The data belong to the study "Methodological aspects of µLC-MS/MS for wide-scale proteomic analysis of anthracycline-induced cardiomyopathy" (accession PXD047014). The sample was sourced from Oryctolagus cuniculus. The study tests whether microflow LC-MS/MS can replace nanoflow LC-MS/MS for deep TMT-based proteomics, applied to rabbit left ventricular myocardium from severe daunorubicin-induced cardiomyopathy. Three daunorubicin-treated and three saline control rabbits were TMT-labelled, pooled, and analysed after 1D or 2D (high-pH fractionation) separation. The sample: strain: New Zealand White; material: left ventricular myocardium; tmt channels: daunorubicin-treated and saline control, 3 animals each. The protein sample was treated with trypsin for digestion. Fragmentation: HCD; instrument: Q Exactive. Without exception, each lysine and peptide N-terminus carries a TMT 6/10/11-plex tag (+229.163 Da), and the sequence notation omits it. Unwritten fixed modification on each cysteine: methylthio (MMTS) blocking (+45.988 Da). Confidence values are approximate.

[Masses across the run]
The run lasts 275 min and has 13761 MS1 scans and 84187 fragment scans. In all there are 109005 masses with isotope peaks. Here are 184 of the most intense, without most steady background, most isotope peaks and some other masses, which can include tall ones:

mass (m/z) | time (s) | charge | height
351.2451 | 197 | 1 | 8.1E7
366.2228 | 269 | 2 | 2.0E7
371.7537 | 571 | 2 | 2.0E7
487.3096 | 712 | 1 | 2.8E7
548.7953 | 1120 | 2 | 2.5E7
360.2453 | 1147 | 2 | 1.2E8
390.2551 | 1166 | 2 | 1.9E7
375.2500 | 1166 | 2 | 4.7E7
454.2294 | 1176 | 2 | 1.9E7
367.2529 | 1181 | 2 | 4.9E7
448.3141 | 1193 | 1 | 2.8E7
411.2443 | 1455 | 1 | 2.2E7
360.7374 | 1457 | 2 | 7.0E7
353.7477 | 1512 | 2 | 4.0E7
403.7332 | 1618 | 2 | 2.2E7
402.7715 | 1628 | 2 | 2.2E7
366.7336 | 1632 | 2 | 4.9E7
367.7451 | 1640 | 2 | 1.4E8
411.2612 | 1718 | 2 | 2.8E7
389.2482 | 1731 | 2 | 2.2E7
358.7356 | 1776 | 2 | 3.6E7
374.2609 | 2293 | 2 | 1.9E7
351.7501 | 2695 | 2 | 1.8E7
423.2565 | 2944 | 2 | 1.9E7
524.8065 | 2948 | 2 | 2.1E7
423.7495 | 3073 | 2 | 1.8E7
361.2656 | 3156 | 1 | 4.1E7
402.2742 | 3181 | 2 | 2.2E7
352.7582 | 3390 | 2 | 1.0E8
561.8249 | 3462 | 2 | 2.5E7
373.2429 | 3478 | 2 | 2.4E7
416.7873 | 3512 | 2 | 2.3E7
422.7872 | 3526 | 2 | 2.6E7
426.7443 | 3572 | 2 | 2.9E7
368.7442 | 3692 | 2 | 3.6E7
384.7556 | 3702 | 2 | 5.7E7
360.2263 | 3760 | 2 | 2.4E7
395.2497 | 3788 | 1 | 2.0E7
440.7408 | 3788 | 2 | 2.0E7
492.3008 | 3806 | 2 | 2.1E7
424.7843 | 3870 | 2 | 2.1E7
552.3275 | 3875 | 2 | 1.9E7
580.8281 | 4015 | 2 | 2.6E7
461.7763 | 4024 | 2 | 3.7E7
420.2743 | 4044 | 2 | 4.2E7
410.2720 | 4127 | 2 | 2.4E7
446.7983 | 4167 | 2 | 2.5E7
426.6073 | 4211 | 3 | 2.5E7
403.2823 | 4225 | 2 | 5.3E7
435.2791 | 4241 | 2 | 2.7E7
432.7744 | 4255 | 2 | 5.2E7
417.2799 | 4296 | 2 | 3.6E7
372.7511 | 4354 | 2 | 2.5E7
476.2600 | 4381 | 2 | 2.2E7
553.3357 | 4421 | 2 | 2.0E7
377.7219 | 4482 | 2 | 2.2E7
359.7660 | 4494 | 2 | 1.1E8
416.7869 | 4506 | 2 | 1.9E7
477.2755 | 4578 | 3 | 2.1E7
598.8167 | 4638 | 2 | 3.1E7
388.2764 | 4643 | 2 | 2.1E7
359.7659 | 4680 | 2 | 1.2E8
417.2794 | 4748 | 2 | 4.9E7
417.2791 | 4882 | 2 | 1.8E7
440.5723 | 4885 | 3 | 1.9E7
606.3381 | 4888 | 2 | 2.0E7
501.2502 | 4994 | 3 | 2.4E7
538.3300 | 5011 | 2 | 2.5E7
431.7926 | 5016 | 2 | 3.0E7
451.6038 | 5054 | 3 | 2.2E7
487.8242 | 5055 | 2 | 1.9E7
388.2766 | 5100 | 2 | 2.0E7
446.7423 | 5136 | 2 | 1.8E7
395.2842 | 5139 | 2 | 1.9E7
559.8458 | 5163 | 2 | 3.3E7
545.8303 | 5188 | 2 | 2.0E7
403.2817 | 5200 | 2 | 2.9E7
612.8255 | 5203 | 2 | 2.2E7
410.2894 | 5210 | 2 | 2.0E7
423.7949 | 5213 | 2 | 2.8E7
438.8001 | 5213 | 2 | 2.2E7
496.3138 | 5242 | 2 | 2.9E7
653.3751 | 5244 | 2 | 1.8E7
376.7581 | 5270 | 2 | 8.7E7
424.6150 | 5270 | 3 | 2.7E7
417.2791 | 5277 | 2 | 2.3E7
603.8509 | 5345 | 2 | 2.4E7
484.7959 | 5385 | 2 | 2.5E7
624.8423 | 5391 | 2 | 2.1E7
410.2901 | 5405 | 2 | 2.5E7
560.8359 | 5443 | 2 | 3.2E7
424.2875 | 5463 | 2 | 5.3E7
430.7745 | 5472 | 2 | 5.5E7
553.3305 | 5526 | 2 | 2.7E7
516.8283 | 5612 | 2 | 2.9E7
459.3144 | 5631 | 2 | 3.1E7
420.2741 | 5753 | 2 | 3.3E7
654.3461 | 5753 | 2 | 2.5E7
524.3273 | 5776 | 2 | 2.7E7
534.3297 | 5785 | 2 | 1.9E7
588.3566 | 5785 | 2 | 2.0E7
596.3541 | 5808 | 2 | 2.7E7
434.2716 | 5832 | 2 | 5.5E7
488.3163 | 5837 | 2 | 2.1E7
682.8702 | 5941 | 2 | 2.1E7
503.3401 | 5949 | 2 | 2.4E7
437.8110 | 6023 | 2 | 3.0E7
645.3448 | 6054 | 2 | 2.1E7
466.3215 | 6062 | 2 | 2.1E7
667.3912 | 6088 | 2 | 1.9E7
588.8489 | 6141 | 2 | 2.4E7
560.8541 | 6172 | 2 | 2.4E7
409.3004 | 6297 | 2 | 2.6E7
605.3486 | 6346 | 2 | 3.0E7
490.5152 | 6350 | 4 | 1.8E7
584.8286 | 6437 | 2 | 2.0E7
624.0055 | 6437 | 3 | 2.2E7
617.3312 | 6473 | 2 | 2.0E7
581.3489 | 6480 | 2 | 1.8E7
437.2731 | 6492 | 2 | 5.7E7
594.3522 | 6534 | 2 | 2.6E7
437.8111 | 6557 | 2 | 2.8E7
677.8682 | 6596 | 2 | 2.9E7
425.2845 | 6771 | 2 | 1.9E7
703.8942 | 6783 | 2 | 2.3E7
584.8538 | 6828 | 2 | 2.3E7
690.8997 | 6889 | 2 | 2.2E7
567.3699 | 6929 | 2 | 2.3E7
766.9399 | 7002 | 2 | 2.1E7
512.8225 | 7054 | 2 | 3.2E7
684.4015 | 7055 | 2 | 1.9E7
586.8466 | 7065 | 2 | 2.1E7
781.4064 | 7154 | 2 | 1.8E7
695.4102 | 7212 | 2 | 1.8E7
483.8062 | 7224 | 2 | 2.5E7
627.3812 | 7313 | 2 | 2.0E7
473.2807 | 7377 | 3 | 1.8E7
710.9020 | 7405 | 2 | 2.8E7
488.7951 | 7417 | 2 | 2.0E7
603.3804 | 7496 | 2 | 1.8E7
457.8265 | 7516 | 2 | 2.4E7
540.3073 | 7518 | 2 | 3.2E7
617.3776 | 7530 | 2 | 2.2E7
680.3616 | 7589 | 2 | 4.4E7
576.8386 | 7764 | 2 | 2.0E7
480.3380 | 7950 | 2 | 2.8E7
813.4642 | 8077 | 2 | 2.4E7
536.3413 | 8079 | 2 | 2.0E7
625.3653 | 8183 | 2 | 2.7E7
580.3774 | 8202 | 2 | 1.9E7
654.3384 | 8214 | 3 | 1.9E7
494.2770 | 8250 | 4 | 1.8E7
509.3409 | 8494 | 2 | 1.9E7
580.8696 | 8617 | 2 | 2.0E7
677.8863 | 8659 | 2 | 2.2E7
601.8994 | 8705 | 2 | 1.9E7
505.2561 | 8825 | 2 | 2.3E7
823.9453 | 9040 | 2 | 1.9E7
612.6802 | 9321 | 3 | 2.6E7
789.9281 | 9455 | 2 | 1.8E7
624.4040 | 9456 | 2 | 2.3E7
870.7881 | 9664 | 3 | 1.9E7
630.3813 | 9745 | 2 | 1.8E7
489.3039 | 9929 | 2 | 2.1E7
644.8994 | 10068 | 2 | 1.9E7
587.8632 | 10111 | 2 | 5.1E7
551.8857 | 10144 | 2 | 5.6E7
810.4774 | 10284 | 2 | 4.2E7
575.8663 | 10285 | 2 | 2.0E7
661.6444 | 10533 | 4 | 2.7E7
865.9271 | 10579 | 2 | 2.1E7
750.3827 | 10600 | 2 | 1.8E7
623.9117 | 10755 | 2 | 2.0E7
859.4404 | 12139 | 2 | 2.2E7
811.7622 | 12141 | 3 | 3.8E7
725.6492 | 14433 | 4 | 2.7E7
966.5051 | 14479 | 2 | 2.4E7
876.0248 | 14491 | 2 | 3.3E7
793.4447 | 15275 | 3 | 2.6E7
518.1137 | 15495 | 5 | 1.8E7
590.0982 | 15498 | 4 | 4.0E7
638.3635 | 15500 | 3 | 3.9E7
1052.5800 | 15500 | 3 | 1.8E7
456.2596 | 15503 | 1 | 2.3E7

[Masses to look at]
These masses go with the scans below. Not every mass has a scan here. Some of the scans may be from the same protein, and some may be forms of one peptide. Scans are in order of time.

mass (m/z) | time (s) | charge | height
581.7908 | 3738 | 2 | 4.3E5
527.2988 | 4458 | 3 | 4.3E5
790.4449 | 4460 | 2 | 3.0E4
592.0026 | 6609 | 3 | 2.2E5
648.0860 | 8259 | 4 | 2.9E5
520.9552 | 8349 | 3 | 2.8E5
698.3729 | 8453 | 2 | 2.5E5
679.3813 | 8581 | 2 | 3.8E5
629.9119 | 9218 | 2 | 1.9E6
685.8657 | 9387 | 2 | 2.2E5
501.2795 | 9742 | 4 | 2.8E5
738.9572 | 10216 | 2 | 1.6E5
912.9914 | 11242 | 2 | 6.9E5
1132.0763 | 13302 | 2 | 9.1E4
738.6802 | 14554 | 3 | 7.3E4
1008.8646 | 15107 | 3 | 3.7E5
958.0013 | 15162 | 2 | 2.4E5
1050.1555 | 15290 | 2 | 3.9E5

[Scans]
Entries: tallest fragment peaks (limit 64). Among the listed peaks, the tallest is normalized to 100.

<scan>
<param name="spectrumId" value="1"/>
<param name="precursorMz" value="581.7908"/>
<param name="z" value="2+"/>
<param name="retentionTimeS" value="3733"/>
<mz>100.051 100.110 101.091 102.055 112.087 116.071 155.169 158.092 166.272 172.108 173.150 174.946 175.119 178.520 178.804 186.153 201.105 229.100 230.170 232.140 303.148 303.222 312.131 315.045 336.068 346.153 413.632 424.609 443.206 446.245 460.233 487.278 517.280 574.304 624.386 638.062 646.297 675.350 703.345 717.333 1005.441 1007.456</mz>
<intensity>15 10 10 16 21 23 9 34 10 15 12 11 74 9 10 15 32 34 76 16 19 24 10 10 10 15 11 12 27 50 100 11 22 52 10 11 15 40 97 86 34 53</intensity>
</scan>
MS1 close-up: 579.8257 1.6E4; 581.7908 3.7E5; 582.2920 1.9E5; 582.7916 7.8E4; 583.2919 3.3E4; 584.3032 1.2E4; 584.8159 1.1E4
Suggested sequence: TDAGEPMGR
Confidence: 99%
Competing matches: nothing close
From: Heat shock protein HSP 90-alpha (HSP90AA1, P30946)
Fragment annotation: 175.119 = y1, 232.140 = y2, 460.233 = y4, 646.297 = y6, 717.333 = y7, 446.245 = b2, 517.280 = b3, 574.304 = b4, 703.345 = b5, 158.092 = y1-17, 346.153 = y3-17, 443.206 = y4-17, 303.222 = a1, 675.350 = a5, 201.105 = PM-28 internal, 229.100 = PM internal, 102.055 = imm(E), 112.087 = imm(R-17), 230.170 = whole tag

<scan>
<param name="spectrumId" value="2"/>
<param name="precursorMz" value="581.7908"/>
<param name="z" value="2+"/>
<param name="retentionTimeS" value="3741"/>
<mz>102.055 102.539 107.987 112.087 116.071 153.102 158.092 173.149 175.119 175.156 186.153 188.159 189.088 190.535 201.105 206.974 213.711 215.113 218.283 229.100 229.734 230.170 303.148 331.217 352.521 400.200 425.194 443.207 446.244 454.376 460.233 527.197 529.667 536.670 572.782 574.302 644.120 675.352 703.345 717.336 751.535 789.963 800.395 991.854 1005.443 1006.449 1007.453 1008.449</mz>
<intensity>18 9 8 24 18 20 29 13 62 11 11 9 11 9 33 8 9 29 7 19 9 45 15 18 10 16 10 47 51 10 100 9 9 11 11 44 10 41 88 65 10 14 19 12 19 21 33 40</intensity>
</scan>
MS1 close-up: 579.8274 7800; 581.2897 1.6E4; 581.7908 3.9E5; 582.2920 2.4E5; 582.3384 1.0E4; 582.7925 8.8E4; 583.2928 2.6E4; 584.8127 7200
The same precursor as scan 1 and at about the same time. Shared peaks include that scan's b2, b4, b5, y1, y4 and y7.
Suggested sequence: TDAGEPMGR
Confidence: 99%
Competing matches: nothing close
From: Heat shock protein HSP 90-alpha (HSP90AA1, P30946)
Fragment annotation: 175.119 = y1, 460.233 = y4, 717.336 = y7, 331.217 = b1, 446.244 = b2, 574.302 = b4, 703.345 = b5, 800.395 = b6, 158.092 = y1-17, 215.113 = y2-17, 443.207 = y4-17, 675.352 = a5, 572.782 = prec-18^2, 201.105 = PM-28 internal, 229.100 = PM internal, 102.055 = imm(E), 112.087 = imm(R-17), 230.170 = whole tag

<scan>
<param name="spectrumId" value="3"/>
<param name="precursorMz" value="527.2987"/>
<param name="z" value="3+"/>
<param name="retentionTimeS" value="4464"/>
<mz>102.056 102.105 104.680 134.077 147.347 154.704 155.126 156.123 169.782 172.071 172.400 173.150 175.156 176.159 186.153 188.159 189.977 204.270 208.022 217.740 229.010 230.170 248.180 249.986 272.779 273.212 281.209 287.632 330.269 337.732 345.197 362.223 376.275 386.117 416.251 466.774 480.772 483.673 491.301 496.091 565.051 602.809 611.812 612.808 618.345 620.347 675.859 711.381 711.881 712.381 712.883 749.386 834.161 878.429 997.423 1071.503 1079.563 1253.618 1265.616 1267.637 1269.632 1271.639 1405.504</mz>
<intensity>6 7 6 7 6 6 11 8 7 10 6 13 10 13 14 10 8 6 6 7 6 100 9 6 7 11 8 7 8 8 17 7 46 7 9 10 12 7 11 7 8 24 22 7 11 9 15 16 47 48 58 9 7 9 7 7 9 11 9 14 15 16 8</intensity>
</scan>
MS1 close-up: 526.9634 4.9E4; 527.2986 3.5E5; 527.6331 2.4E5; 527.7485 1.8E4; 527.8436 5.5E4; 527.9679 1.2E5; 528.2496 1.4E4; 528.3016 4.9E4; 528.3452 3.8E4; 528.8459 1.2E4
Suggested sequence: DKEEEDK
Confidence: 99%
Competing matches: nothing close
From: a variant or close relative of Heat shock protein HSP 90-alpha (HSP90AA1, P30946)
Fragment annotation: 376.275 = y1, 491.301 = y2, 620.347 = y3, 749.386 = y4, 878.429 = y5, 618.345 = y6^2, 345.197 = b1, 416.251 = b3^2, 480.772 = b4^2, 602.809 = b6^2, 102.056 = imm(E), 230.170 = whole tag

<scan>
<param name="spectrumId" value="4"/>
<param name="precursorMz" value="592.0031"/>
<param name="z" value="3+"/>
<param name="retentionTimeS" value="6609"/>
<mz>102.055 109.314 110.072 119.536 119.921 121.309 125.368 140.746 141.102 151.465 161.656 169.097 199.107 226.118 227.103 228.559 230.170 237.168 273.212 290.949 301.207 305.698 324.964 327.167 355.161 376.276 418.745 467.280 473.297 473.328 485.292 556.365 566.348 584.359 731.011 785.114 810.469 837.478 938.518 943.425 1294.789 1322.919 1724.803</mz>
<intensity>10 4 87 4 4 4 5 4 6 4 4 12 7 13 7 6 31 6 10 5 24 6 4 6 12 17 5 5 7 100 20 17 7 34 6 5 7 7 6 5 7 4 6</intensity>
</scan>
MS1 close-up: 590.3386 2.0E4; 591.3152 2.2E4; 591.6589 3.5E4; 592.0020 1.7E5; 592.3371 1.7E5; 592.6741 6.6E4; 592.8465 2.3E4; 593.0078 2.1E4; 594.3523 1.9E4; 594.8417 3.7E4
Suggested sequence: APSVPAGEPEHPK
Confidence: 99%
Competing matches: nothing close
From: Adenylate kinase 2, mitochondrial (AK2, A0A5F9DRD9)
Fragment annotation: 376.276 = y1, 473.328 = y2, 237.168 = y2^2, 305.698 = y3^2, 418.745 = y5^2, 301.207 = b1, 485.292 = b3, 584.359 = b4, 938.518 = b8, 467.280 = b3-18, 566.348 = b4-18, 273.212 = a1, 556.365 = a4, 141.102 = PA-28 internal, 169.097 = PA internal, 199.107 = EP-28 internal, 226.118 = PAG internal, 227.103 = EP internal, 355.161 = PAGE internal, 102.055 = imm(E), 110.072 = imm(H), 230.170 = whole tag

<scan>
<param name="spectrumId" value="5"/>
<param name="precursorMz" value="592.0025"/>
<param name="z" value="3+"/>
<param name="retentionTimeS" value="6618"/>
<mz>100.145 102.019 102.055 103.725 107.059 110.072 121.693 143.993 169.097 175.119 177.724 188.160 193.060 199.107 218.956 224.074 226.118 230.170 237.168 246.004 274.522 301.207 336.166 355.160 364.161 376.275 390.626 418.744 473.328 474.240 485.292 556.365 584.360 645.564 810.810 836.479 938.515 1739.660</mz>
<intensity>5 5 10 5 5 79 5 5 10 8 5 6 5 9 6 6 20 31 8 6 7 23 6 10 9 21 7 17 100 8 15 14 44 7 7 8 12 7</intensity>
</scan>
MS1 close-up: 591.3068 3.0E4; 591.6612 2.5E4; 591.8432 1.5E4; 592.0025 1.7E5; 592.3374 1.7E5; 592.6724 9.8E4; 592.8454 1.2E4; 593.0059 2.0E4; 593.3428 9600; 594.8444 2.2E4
The same precursor as scan 4 and at about the same time. Shared peaks include scan 4's b1, b3, b4, b8, y1, y2, y2^2 and y5^2.
Suggested sequence: APSVPAGEPEHPK
Confidence: 99%
Competing matches: nothing close
From: Adenylate kinase 2, mitochondrial (AK2, A0A5F9DRD9)
Fragment annotation: 376.275 = y1, 473.328 = y2, 237.168 = y2^2, 836.479 = y5, 418.744 = y5^2, 301.207 = b1, 485.292 = b3, 584.360 = b4, 938.515 = b8, 556.365 = a4, 169.097 = PA internal, 226.118 = PAG internal, 355.160 = PAGE internal, 364.161 = PEH internal, 102.055 = imm(E), 110.072 = imm(H), 230.170 = whole tag

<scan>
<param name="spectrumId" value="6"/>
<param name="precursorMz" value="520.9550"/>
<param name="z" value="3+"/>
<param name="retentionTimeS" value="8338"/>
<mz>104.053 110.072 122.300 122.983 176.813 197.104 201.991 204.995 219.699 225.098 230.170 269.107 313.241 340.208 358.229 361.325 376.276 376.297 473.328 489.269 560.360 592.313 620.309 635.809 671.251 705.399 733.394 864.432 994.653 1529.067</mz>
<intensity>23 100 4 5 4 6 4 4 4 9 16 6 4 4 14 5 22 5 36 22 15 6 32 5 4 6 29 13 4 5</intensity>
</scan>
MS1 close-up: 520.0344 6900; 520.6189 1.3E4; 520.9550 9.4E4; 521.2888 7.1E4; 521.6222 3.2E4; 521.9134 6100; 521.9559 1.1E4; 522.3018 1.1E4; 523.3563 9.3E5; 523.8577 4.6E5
Suggested sequence: QMMLMHSPK
Confidence: 99%
Competing matches: nothing close
From: ATP synthase F(0) complex subunit a (MT-ATP6, O79432)
Fragment annotation: 376.276 = y1, 473.328 = y2, 560.360 = y3, 358.229 = b1, 489.269 = b2, 620.309 = b3, 733.394 = b4, 864.432 = b5, 340.208 = y4-18^2, 592.313 = a3, 705.399 = a4, 197.104 = HS-28 internal, 225.098 = HS internal, 269.107 = MH internal, 104.053 = imm(M), 110.072 = imm(H), 230.170 = whole tag

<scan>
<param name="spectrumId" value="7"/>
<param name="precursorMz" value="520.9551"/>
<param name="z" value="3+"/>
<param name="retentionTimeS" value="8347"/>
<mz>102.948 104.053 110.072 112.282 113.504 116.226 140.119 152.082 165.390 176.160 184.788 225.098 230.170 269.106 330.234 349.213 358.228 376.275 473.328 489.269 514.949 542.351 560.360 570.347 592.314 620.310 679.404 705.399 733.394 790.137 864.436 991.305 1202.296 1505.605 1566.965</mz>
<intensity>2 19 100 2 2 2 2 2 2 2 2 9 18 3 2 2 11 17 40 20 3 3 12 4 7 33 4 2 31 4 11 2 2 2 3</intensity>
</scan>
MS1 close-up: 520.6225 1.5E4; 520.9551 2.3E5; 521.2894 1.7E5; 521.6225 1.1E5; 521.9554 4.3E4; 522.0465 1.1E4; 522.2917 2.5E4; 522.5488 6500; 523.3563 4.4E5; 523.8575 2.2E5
The same precursor as scan 6 and at about the same time. Shared peaks include that scan's b1, b2, b3, b4, b5, y1, y2 and y3.
Suggested sequence: QMMLMHSPK
Confidence: 99%
Competing matches: nothing close
From: ATP synthase F(0) complex subunit a (MT-ATP6, O79432)
Fragment annotation: 376.275 = y1, 473.328 = y2, 560.360 = y3, 349.213 = y4^2, 358.228 = b1, 489.269 = b2, 620.310 = b3, 733.394 = b4, 864.436 = b5, 542.351 = y3-18, 679.404 = y4-18, 330.234 = a1, 592.314 = a3, 705.399 = a4, 514.949 = prec-18^3, 225.098 = HS internal, 269.106 = MH internal, 104.053 = imm(M), 110.072 = imm(H), 230.170 = whole tag

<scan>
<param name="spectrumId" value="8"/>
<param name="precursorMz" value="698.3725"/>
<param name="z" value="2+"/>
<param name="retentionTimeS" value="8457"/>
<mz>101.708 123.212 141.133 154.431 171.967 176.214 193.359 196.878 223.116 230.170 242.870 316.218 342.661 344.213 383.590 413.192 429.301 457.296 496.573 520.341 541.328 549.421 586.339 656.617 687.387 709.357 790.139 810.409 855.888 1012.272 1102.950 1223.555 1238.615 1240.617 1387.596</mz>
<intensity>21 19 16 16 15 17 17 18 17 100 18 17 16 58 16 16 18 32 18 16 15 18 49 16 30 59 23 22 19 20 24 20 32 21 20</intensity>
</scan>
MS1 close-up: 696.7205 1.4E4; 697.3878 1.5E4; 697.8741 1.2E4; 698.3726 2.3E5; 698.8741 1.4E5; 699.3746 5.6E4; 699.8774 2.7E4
Suggested sequence: NLETPSCK
Confidence: 95%
Competing matches: nothing close
From: Adenylate kinase 2, mitochondrial (AK2, A0A5F9DRD9)
Fragment annotation: 709.357 = y4, 810.409 = y5, 344.213 = b1, 457.296 = b2, 586.339 = b3, 687.387 = b4, 316.218 = a1, 429.301 = a2, 230.170 = whole tag

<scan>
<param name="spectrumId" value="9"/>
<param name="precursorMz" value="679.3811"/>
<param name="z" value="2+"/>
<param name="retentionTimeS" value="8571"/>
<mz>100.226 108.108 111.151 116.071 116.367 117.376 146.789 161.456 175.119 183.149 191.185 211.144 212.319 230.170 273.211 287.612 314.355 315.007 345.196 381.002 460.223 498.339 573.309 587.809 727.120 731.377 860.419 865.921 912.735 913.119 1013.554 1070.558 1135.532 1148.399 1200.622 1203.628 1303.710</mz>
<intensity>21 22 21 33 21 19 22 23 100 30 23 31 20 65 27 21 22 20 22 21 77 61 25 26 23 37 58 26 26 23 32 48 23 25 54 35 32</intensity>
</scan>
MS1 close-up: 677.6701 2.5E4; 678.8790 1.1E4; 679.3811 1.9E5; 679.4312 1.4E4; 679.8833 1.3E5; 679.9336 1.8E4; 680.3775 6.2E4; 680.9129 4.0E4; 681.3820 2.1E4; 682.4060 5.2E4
Suggested sequence: DDITGEPLIR
Confidence: 99%
Competing matches: nothing close
From: Adenylate kinase 2, mitochondrial (AK2, A0A5F9DRD9)
Fragment annotation: 175.119 = y1, 498.339 = y4, 1013.554 = y9, 345.196 = b1, 460.223 = b2, 573.309 = b3, 731.377 = b5, 860.419 = b6, 1070.558 = b8, 230.170 = whole tag

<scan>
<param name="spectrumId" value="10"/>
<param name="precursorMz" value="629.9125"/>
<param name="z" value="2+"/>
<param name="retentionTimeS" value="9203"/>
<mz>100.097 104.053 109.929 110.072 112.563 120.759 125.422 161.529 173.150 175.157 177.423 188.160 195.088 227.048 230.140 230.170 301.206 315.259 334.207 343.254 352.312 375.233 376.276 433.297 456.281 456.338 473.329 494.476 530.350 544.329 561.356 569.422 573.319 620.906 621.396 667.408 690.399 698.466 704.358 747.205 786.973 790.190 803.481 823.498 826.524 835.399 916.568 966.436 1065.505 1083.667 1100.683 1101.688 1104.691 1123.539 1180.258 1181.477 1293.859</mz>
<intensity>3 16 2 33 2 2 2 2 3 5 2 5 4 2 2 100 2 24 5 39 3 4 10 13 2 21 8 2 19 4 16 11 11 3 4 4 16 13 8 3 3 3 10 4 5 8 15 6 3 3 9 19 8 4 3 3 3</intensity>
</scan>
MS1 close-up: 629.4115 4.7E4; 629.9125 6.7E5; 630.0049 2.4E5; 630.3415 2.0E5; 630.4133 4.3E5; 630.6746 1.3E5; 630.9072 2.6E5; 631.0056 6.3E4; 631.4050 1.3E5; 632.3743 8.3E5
Suggested sequence: LIIEQGK
Confidence: 55%
Competing matches: LIEIQGK (20%); something unlisted (25%)
Two adjacent residues could be the other way round.
Fragment annotation (best match): 376.276 = y1, 433.297 = y2, 561.356 = y3, 690.399 = y4, 803.481 = y5, 916.568 = y6, 343.254 = b1, 456.338 = b2, 569.422 = b3, 698.466 = b4, 826.524 = b5, 544.329 = y3-17, 315.259 = a1, 620.906 = prec-18^2, 621.396 = prec-17^2, 230.170 = whole tag
Another precursor seems to contribute: AGTNMMMVGVHGPK, charge 3, m/z 630.01; its peaks: 473.329 = y2, 530.350 = y3, 573.319 = b4, 667.408 = y4, 704.358 = b5, 823.498 = y6, 835.399 = b6, 966.436 = b7, 1065.505 = b8

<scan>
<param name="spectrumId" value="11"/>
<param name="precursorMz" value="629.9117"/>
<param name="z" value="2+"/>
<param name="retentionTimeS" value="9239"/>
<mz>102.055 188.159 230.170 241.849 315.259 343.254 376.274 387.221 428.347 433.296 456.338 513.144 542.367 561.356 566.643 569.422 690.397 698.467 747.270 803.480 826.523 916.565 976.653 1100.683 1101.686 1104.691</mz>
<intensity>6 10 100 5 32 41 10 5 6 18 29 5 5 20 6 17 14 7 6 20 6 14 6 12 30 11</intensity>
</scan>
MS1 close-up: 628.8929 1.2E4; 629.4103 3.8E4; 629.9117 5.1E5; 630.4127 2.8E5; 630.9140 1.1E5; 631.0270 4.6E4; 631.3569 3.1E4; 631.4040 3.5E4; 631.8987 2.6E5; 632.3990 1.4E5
Suggested sequence: LIIEQGK
Confidence: 40%
Competing matches: LIEIQGK (30%); something unlisted (30%)
Two adjacent residues could be the other way round.
Fragment annotation (best match): 376.274 = y1, 433.296 = y2, 561.356 = y3, 690.397 = y4, 803.480 = y5, 916.565 = y6, 343.254 = b1, 456.338 = b2, 569.422 = b3, 698.467 = b4, 826.523 = b5, 315.259 = a1, 428.347 = a2, 102.055 = imm(E), 230.170 = whole tag

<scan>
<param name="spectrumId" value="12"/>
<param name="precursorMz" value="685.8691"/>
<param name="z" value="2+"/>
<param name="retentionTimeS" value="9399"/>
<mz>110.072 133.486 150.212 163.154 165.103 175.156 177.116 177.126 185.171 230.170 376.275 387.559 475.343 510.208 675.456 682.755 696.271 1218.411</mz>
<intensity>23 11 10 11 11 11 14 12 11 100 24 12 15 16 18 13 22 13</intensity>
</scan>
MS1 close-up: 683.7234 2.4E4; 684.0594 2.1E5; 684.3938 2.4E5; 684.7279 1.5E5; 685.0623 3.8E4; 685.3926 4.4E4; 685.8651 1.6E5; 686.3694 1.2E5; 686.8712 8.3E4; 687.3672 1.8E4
Suggested sequence: CMADTVVK
Confidence: 99%
Competing matches: nothing close
From: MICOS complex subunit MIC10 (MICOS10, G1SUD9)
Fragment annotation: 376.275 = y1, 475.343 = y2, 675.456 = y4, 510.208 = b2, 696.271 = b4, 230.170 = whole tag

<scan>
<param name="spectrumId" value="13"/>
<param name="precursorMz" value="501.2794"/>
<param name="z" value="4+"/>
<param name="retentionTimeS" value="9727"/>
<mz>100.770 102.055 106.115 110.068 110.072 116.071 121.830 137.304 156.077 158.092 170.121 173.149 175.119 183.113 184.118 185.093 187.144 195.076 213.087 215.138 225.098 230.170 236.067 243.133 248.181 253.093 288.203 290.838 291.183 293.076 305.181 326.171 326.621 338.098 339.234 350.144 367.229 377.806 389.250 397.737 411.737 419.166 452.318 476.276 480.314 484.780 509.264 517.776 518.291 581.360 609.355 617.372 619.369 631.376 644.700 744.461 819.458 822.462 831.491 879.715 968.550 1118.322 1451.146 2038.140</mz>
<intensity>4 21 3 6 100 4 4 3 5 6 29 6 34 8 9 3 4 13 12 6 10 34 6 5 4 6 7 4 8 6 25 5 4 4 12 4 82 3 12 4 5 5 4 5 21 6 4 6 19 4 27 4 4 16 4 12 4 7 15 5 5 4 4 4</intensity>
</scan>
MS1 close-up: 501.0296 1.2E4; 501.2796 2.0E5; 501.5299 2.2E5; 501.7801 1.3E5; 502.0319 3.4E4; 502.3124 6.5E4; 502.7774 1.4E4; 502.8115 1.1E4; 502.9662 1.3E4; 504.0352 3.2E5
Suggested sequence: HLEVNPDHSIIETLR
Confidence: 99%
Competing matches: nothing close
From: Heat shock protein HSP 90-alpha (HSP90AA1, P30946)
Fragment annotation: 175.119 = y1, 288.203 = y2, 389.250 = y3, 518.291 = y4, 631.376 = y5, 744.461 = y6, 831.491 = y7, 968.550 = y8, 484.780 = y8^2, 367.229 = b1, 184.118 = b1^2, 480.314 = b2, 609.355 = b3, 305.181 = b3^2, 822.462 = b5, 411.737 = b5^2, 517.776 = b7^2, 158.092 = y1-17, 509.264 = b7-17^2, 339.234 = a1, 452.318 = a2, 581.360 = a3, 185.093 = PD-28 internal, 187.144 = TL-28 internal, 213.087 = PD internal, 215.138 = TL internal, 225.098 = HS internal, 243.133 = LE internal, 253.093 = DH internal, 350.144 = PDH internal, 102.055 = imm(E), 110.072 = imm(H), 230.170 = whole tag

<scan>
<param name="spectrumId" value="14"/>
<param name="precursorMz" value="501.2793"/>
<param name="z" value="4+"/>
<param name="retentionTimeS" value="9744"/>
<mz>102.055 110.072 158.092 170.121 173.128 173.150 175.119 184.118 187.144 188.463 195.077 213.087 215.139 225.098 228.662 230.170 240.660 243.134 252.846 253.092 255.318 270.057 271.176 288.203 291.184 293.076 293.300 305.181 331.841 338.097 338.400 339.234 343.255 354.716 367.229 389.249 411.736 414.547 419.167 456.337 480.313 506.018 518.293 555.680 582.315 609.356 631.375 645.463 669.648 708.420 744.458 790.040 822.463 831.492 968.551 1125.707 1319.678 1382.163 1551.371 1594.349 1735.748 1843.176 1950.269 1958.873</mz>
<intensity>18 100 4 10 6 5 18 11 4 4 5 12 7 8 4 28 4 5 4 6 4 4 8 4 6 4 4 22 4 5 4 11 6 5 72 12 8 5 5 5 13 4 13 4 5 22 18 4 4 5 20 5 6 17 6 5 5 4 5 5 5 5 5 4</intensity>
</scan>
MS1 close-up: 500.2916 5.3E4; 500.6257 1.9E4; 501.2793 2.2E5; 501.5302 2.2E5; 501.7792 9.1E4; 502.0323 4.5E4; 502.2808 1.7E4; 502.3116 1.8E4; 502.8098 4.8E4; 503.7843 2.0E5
The same precursor as scan 13 and at about the same time. Shared peaks include that scan's y1, y2, y3, y4, y5, y6, y7 and y8.
Suggested sequence: HLEVNPDHSIIETLR
Confidence: 99%
Competing matches: nothing close
From: Heat shock protein HSP 90-alpha (HSP90AA1, P30946)
Fragment annotation: 175.119 = y1, 288.203 = y2, 389.249 = y3, 518.293 = y4, 631.375 = y5, 744.458 = y6, 831.492 = y7, 968.551 = y8, 367.229 = b1, 184.118 = b1^2, 480.313 = b2, 240.660 = b2^2, 609.356 = b3, 305.181 = b3^2, 708.420 = b4, 354.716 = b4^2, 822.463 = b5, 411.736 = b5^2, 158.092 = y1-17, 271.176 = y2-17, 339.234 = a1, 187.144 = TL-28 internal, 213.087 = PD internal, 215.139 = TL internal, 225.098 = HS internal, 243.134 = LE internal, 253.092 = DH internal, 102.055 = imm(E), 110.072 = imm(H), 230.170 = whole tag

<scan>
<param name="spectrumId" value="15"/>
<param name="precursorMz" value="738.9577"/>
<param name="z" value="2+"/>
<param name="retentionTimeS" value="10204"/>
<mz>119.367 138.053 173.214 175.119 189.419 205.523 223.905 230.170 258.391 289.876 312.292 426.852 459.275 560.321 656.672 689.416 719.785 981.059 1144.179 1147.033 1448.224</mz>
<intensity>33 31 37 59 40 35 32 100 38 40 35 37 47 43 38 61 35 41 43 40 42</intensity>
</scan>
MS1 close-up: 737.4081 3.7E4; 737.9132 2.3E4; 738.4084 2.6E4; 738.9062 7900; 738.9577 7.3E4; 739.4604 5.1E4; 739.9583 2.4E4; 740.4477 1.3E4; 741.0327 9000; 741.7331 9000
Suggested sequence: unknown

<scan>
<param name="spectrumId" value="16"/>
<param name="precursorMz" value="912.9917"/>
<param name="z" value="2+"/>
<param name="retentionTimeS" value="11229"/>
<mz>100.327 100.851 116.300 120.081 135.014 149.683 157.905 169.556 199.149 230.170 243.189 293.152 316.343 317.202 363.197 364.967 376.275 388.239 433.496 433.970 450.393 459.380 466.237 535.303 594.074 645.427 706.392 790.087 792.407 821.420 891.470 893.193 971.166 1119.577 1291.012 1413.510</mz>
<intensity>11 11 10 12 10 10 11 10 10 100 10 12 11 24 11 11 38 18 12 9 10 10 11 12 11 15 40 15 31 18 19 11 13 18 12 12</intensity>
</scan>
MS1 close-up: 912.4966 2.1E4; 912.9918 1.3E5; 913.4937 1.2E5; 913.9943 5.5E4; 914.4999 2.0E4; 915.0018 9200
Suggested sequence: SAFQEVLDSAGDK
Confidence: 99%
Competing matches: nothing close
From: Thioredoxin (TXN, P08628)
Fragment annotation: 376.275 = y1, 706.392 = y5, 821.420 = y6, 317.202 = b1, 388.239 = b2, 535.303 = b3, 792.407 = b5, 891.470 = b6, 1119.577 = b8, 120.081 = imm(F), 230.170 = whole tag

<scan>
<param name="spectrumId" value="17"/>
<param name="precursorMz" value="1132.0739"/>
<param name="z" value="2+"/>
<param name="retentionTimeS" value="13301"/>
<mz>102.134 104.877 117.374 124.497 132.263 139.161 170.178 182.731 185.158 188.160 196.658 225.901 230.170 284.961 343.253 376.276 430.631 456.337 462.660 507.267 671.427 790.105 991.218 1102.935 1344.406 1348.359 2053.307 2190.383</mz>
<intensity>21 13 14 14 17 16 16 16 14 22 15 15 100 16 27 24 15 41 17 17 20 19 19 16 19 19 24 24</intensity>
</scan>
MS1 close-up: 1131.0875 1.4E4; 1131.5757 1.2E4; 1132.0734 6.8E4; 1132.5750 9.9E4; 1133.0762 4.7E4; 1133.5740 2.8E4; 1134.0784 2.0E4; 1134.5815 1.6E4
Suggested sequence: none found

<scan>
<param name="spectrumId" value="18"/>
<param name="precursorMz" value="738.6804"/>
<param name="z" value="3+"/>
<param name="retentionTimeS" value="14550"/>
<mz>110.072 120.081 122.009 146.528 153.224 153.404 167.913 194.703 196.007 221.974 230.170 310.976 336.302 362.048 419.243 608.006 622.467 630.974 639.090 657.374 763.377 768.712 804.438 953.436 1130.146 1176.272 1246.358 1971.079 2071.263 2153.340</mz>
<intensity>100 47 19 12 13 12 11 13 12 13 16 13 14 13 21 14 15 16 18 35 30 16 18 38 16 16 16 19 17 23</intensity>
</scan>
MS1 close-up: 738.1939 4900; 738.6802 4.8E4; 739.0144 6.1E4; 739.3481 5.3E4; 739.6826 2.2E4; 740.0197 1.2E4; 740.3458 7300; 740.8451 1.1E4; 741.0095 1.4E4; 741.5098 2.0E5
Suggested sequence: LAENFCVCHLATGDMLR
Confidence: 90%
Competing matches: nothing close
From: Adenylate kinase 2, mitochondrial (AK2, A0A5F9DRD9)
Fragment annotation: 419.243 = y3, 763.377 = y7, 657.374 = b4, 804.438 = b5, 953.436 = b6, 110.072 = imm(H), 120.081 = imm(F), 230.170 = whole tag

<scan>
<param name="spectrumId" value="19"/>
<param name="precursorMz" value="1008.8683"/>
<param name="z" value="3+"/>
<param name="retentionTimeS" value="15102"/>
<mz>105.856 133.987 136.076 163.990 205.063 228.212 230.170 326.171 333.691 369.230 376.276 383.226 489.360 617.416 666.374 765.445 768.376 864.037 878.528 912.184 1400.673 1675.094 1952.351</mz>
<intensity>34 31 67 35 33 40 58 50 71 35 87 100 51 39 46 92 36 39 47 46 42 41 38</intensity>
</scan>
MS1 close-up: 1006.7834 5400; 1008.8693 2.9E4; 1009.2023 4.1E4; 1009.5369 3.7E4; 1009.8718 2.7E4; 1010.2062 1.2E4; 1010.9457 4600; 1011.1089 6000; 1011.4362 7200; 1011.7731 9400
Suggested sequence: HGLEVIYMIEPIDEYCVQQLK
Confidence: 90%
Competing matches: nothing close
From: Heat shock protein HSP 90-alpha (HSP90AA1, P30946)
Fragment annotation: 376.276 = y1, 489.360 = y2, 617.416 = y3, 1400.673 = y9, 666.374 = b4, 333.691 = b4^2, 765.445 = b5, 383.226 = b5^2, 878.528 = b6, 326.171 = PID internal, 136.076 = imm(Y), 230.170 = whole tag

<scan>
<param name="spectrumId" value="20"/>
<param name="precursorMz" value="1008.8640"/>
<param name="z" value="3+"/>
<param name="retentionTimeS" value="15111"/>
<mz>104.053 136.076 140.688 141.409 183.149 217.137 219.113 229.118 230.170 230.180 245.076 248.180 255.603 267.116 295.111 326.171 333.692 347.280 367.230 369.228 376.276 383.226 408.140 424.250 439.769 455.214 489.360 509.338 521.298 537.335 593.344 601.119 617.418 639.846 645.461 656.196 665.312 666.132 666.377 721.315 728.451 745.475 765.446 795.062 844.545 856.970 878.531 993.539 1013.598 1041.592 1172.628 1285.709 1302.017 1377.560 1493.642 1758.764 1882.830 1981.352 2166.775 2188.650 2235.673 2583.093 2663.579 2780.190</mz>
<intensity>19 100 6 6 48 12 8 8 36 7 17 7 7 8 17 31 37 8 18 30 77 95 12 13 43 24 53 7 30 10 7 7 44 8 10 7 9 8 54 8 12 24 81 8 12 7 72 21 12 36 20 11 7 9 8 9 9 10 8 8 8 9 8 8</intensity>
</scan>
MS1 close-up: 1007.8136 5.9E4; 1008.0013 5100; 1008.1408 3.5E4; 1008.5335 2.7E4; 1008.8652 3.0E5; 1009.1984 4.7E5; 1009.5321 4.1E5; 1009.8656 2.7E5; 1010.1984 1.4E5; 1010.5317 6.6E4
Same precursor as scan 19 and at about the same time. Recurring here: that scan's b4, b4^2, b5, b5^2, b6, y1, y2 and y3.
Suggested sequence: HGLEVIYMIEPIDEYCVQQLK
Confidence: 99%
Competing matches: nothing close
From: Heat shock protein HSP 90-alpha (HSP90AA1, P30946)
Fragment annotation: 376.276 = y1, 489.360 = y2, 617.418 = y3, 745.475 = y4, 844.545 = y5, 993.539 = y6, 367.230 = b1, 424.250 = b2, 537.335 = b3, 666.377 = b4, 333.692 = b4^2, 765.446 = b5, 383.226 = b5^2, 878.531 = b6, 439.769 = b6^2, 1041.592 = b7, 521.298 = b7^2, 1172.628 = b8, 1285.709 = b9, 728.451 = y4-17, 509.338 = a3, 1013.598 = a7, 229.118 = EV internal, 245.076 = DE internal, 267.116 = YM-28 internal, 295.111 = YM internal, 326.171 = PID internal, 408.140 = DEY internal, 455.214 = EPID internal, 104.053 = imm(M), 136.076 = imm(Y), 230.170 = whole tag

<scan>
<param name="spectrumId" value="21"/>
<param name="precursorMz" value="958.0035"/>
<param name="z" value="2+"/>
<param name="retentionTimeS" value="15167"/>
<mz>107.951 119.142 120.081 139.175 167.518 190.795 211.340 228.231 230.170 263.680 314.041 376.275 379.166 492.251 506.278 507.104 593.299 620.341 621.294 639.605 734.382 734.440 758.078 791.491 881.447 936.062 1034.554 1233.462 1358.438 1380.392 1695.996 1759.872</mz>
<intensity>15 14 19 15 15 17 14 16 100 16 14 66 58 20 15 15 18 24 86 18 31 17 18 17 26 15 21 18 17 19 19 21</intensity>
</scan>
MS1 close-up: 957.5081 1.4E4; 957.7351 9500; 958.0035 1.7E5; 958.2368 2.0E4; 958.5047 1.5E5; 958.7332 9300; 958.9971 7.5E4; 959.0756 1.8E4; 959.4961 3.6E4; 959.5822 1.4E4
Suggested sequence: CLELFTELAEDK
Confidence: 99%
Competing matches: nothing close
From: Heat shock protein HSP 90-alpha (HSP90AA1, P30946)
Fragment annotation: 376.275 = y1, 620.341 = y3, 1034.554 = y7, 379.166 = b1, 492.251 = b2, 621.294 = b3, 734.382 = b4, 881.447 = b5, 593.299 = a3, 120.081 = imm(F), 230.170 = whole tag

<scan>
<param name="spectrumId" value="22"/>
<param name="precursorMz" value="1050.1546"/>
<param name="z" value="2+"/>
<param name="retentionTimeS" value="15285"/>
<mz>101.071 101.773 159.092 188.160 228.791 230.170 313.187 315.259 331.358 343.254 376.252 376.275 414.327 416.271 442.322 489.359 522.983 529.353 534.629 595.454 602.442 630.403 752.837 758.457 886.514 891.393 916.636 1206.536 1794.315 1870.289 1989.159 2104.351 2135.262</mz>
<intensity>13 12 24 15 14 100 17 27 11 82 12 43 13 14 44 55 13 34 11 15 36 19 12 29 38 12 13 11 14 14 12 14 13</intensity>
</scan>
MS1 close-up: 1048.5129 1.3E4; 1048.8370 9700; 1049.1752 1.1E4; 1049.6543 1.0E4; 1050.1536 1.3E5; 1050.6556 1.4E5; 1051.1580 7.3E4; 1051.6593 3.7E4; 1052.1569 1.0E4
Suggested sequence: LVSTQQWLAQLILK
Confidence: 99%
Competing matches: nothing close
From: ATP synthase F(0) complex subunit a (MT-ATP6, O79432)
Fragment annotation: 376.275 = y1, 489.359 = y2, 602.442 = y3, 343.254 = b1, 442.322 = b2, 529.353 = b3, 630.403 = b4, 758.457 = b5, 886.514 = b6, 315.259 = a1, 414.327 = a2, 313.187 = LAQ internal, 101.071 = imm(Q), 159.092 = imm(W), 230.170 = whole tag

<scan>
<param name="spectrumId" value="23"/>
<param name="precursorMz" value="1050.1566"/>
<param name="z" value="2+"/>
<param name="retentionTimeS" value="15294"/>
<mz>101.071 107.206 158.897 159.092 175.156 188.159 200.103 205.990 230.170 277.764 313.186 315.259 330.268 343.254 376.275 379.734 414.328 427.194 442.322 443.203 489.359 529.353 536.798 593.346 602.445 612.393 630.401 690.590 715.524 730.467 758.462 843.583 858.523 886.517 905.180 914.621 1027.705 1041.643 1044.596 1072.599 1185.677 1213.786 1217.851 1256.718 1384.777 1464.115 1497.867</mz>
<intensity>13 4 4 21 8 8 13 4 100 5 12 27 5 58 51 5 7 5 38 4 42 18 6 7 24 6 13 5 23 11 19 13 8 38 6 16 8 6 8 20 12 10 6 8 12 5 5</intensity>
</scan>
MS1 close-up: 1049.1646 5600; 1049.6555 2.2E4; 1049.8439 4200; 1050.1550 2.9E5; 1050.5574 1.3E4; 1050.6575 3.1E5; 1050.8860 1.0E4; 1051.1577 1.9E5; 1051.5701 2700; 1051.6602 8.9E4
Same precursor as scan 22 and at about the same time. Recurring here: that scan's b2, b3, b4, b5, b6, y1, y2 and y3.
Suggested sequence: LVSTQQWLAQLILK
Confidence: 99%
Competing matches: nothing close
From: ATP synthase F(0) complex subunit a (MT-ATP6, O79432)
Fragment annotation: 376.275 = y1, 489.359 = y2, 602.445 = y3, 715.524 = y4, 843.583 = y5, 914.621 = y6, 1027.705 = y7, 1213.786 = y8, 343.254 = b1, 442.322 = b2, 529.353 = b3, 630.401 = b4, 758.462 = b5, 886.517 = b6, 1072.599 = b7, 1185.677 = b8, 1256.718 = b9, 1384.777 = b10, 1497.867 = b11, 612.393 = b4-18, 315.259 = a1, 414.328 = a2, 730.467 = a5, 858.523 = a6, 1044.596 = a7, 1041.643 = prec-17^2, 200.103 = AQ internal, 313.186 = LAQ internal, 443.203 = QQW internal, 101.071 = imm(Q), 159.092 = imm(W), 230.170 = whole tag

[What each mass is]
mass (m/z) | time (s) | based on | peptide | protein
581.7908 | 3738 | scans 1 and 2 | TDAGEPMGR | HSP90AA1
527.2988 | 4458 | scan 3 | DKEEEDK | a variant or close relative of HSP90AA1
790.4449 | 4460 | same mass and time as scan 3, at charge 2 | DKEEEDK | a variant or close relative of HSP90AA1
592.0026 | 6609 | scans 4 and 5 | APSVPAGEPEHPK | AK2
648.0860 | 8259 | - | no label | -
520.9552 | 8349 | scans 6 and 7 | QMMLMHSPK | MT-ATP6
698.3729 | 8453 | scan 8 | NLETPSCK | AK2
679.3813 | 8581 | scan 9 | DDITGEPLIR | AK2
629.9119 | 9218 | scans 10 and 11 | LIIEQGK (uncertain) | -
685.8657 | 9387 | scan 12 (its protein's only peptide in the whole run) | CMADTVVK | MICOS10 (rests on one peptide)
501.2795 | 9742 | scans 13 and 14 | HLEVNPDHSIIETLR | HSP90AA1
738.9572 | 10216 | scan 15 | no label | -
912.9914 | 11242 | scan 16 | SAFQEVLDSAGDK | TXN
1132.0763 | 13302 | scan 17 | no label | -
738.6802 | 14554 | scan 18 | LAENFCVCHLATGDMLR | AK2
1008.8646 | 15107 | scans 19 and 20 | HGLEVIYMIEPIDEYCVQQLK | HSP90AA1
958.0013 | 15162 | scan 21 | CLELFTELAEDK | HSP90AA1
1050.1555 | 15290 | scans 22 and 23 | LVSTQQWLAQLILK | MT-ATP6

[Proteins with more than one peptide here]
- Scans 1, 2, 3, 13, 14, 19, 20 and 21: 5 peptides of Heat shock protein HSP 90-alpha (HSP90AA1, P30946) or of its close relatives.
- Scans 4, 5, 8, 9 and 18: 4 peptides of Adenylate kinase 2, mitochondrial (AK2, A0A5F9DRD9). These scans cover residues 2-14, 55-71, 106-113 and 185-194 of its 252 residues.
- Scans 6, 7, 22 and 23: 2 peptides of ATP synthase F(0) complex subunit a (MT-ATP6, O79432). These scans cover residues 42-64 of its 226 residues.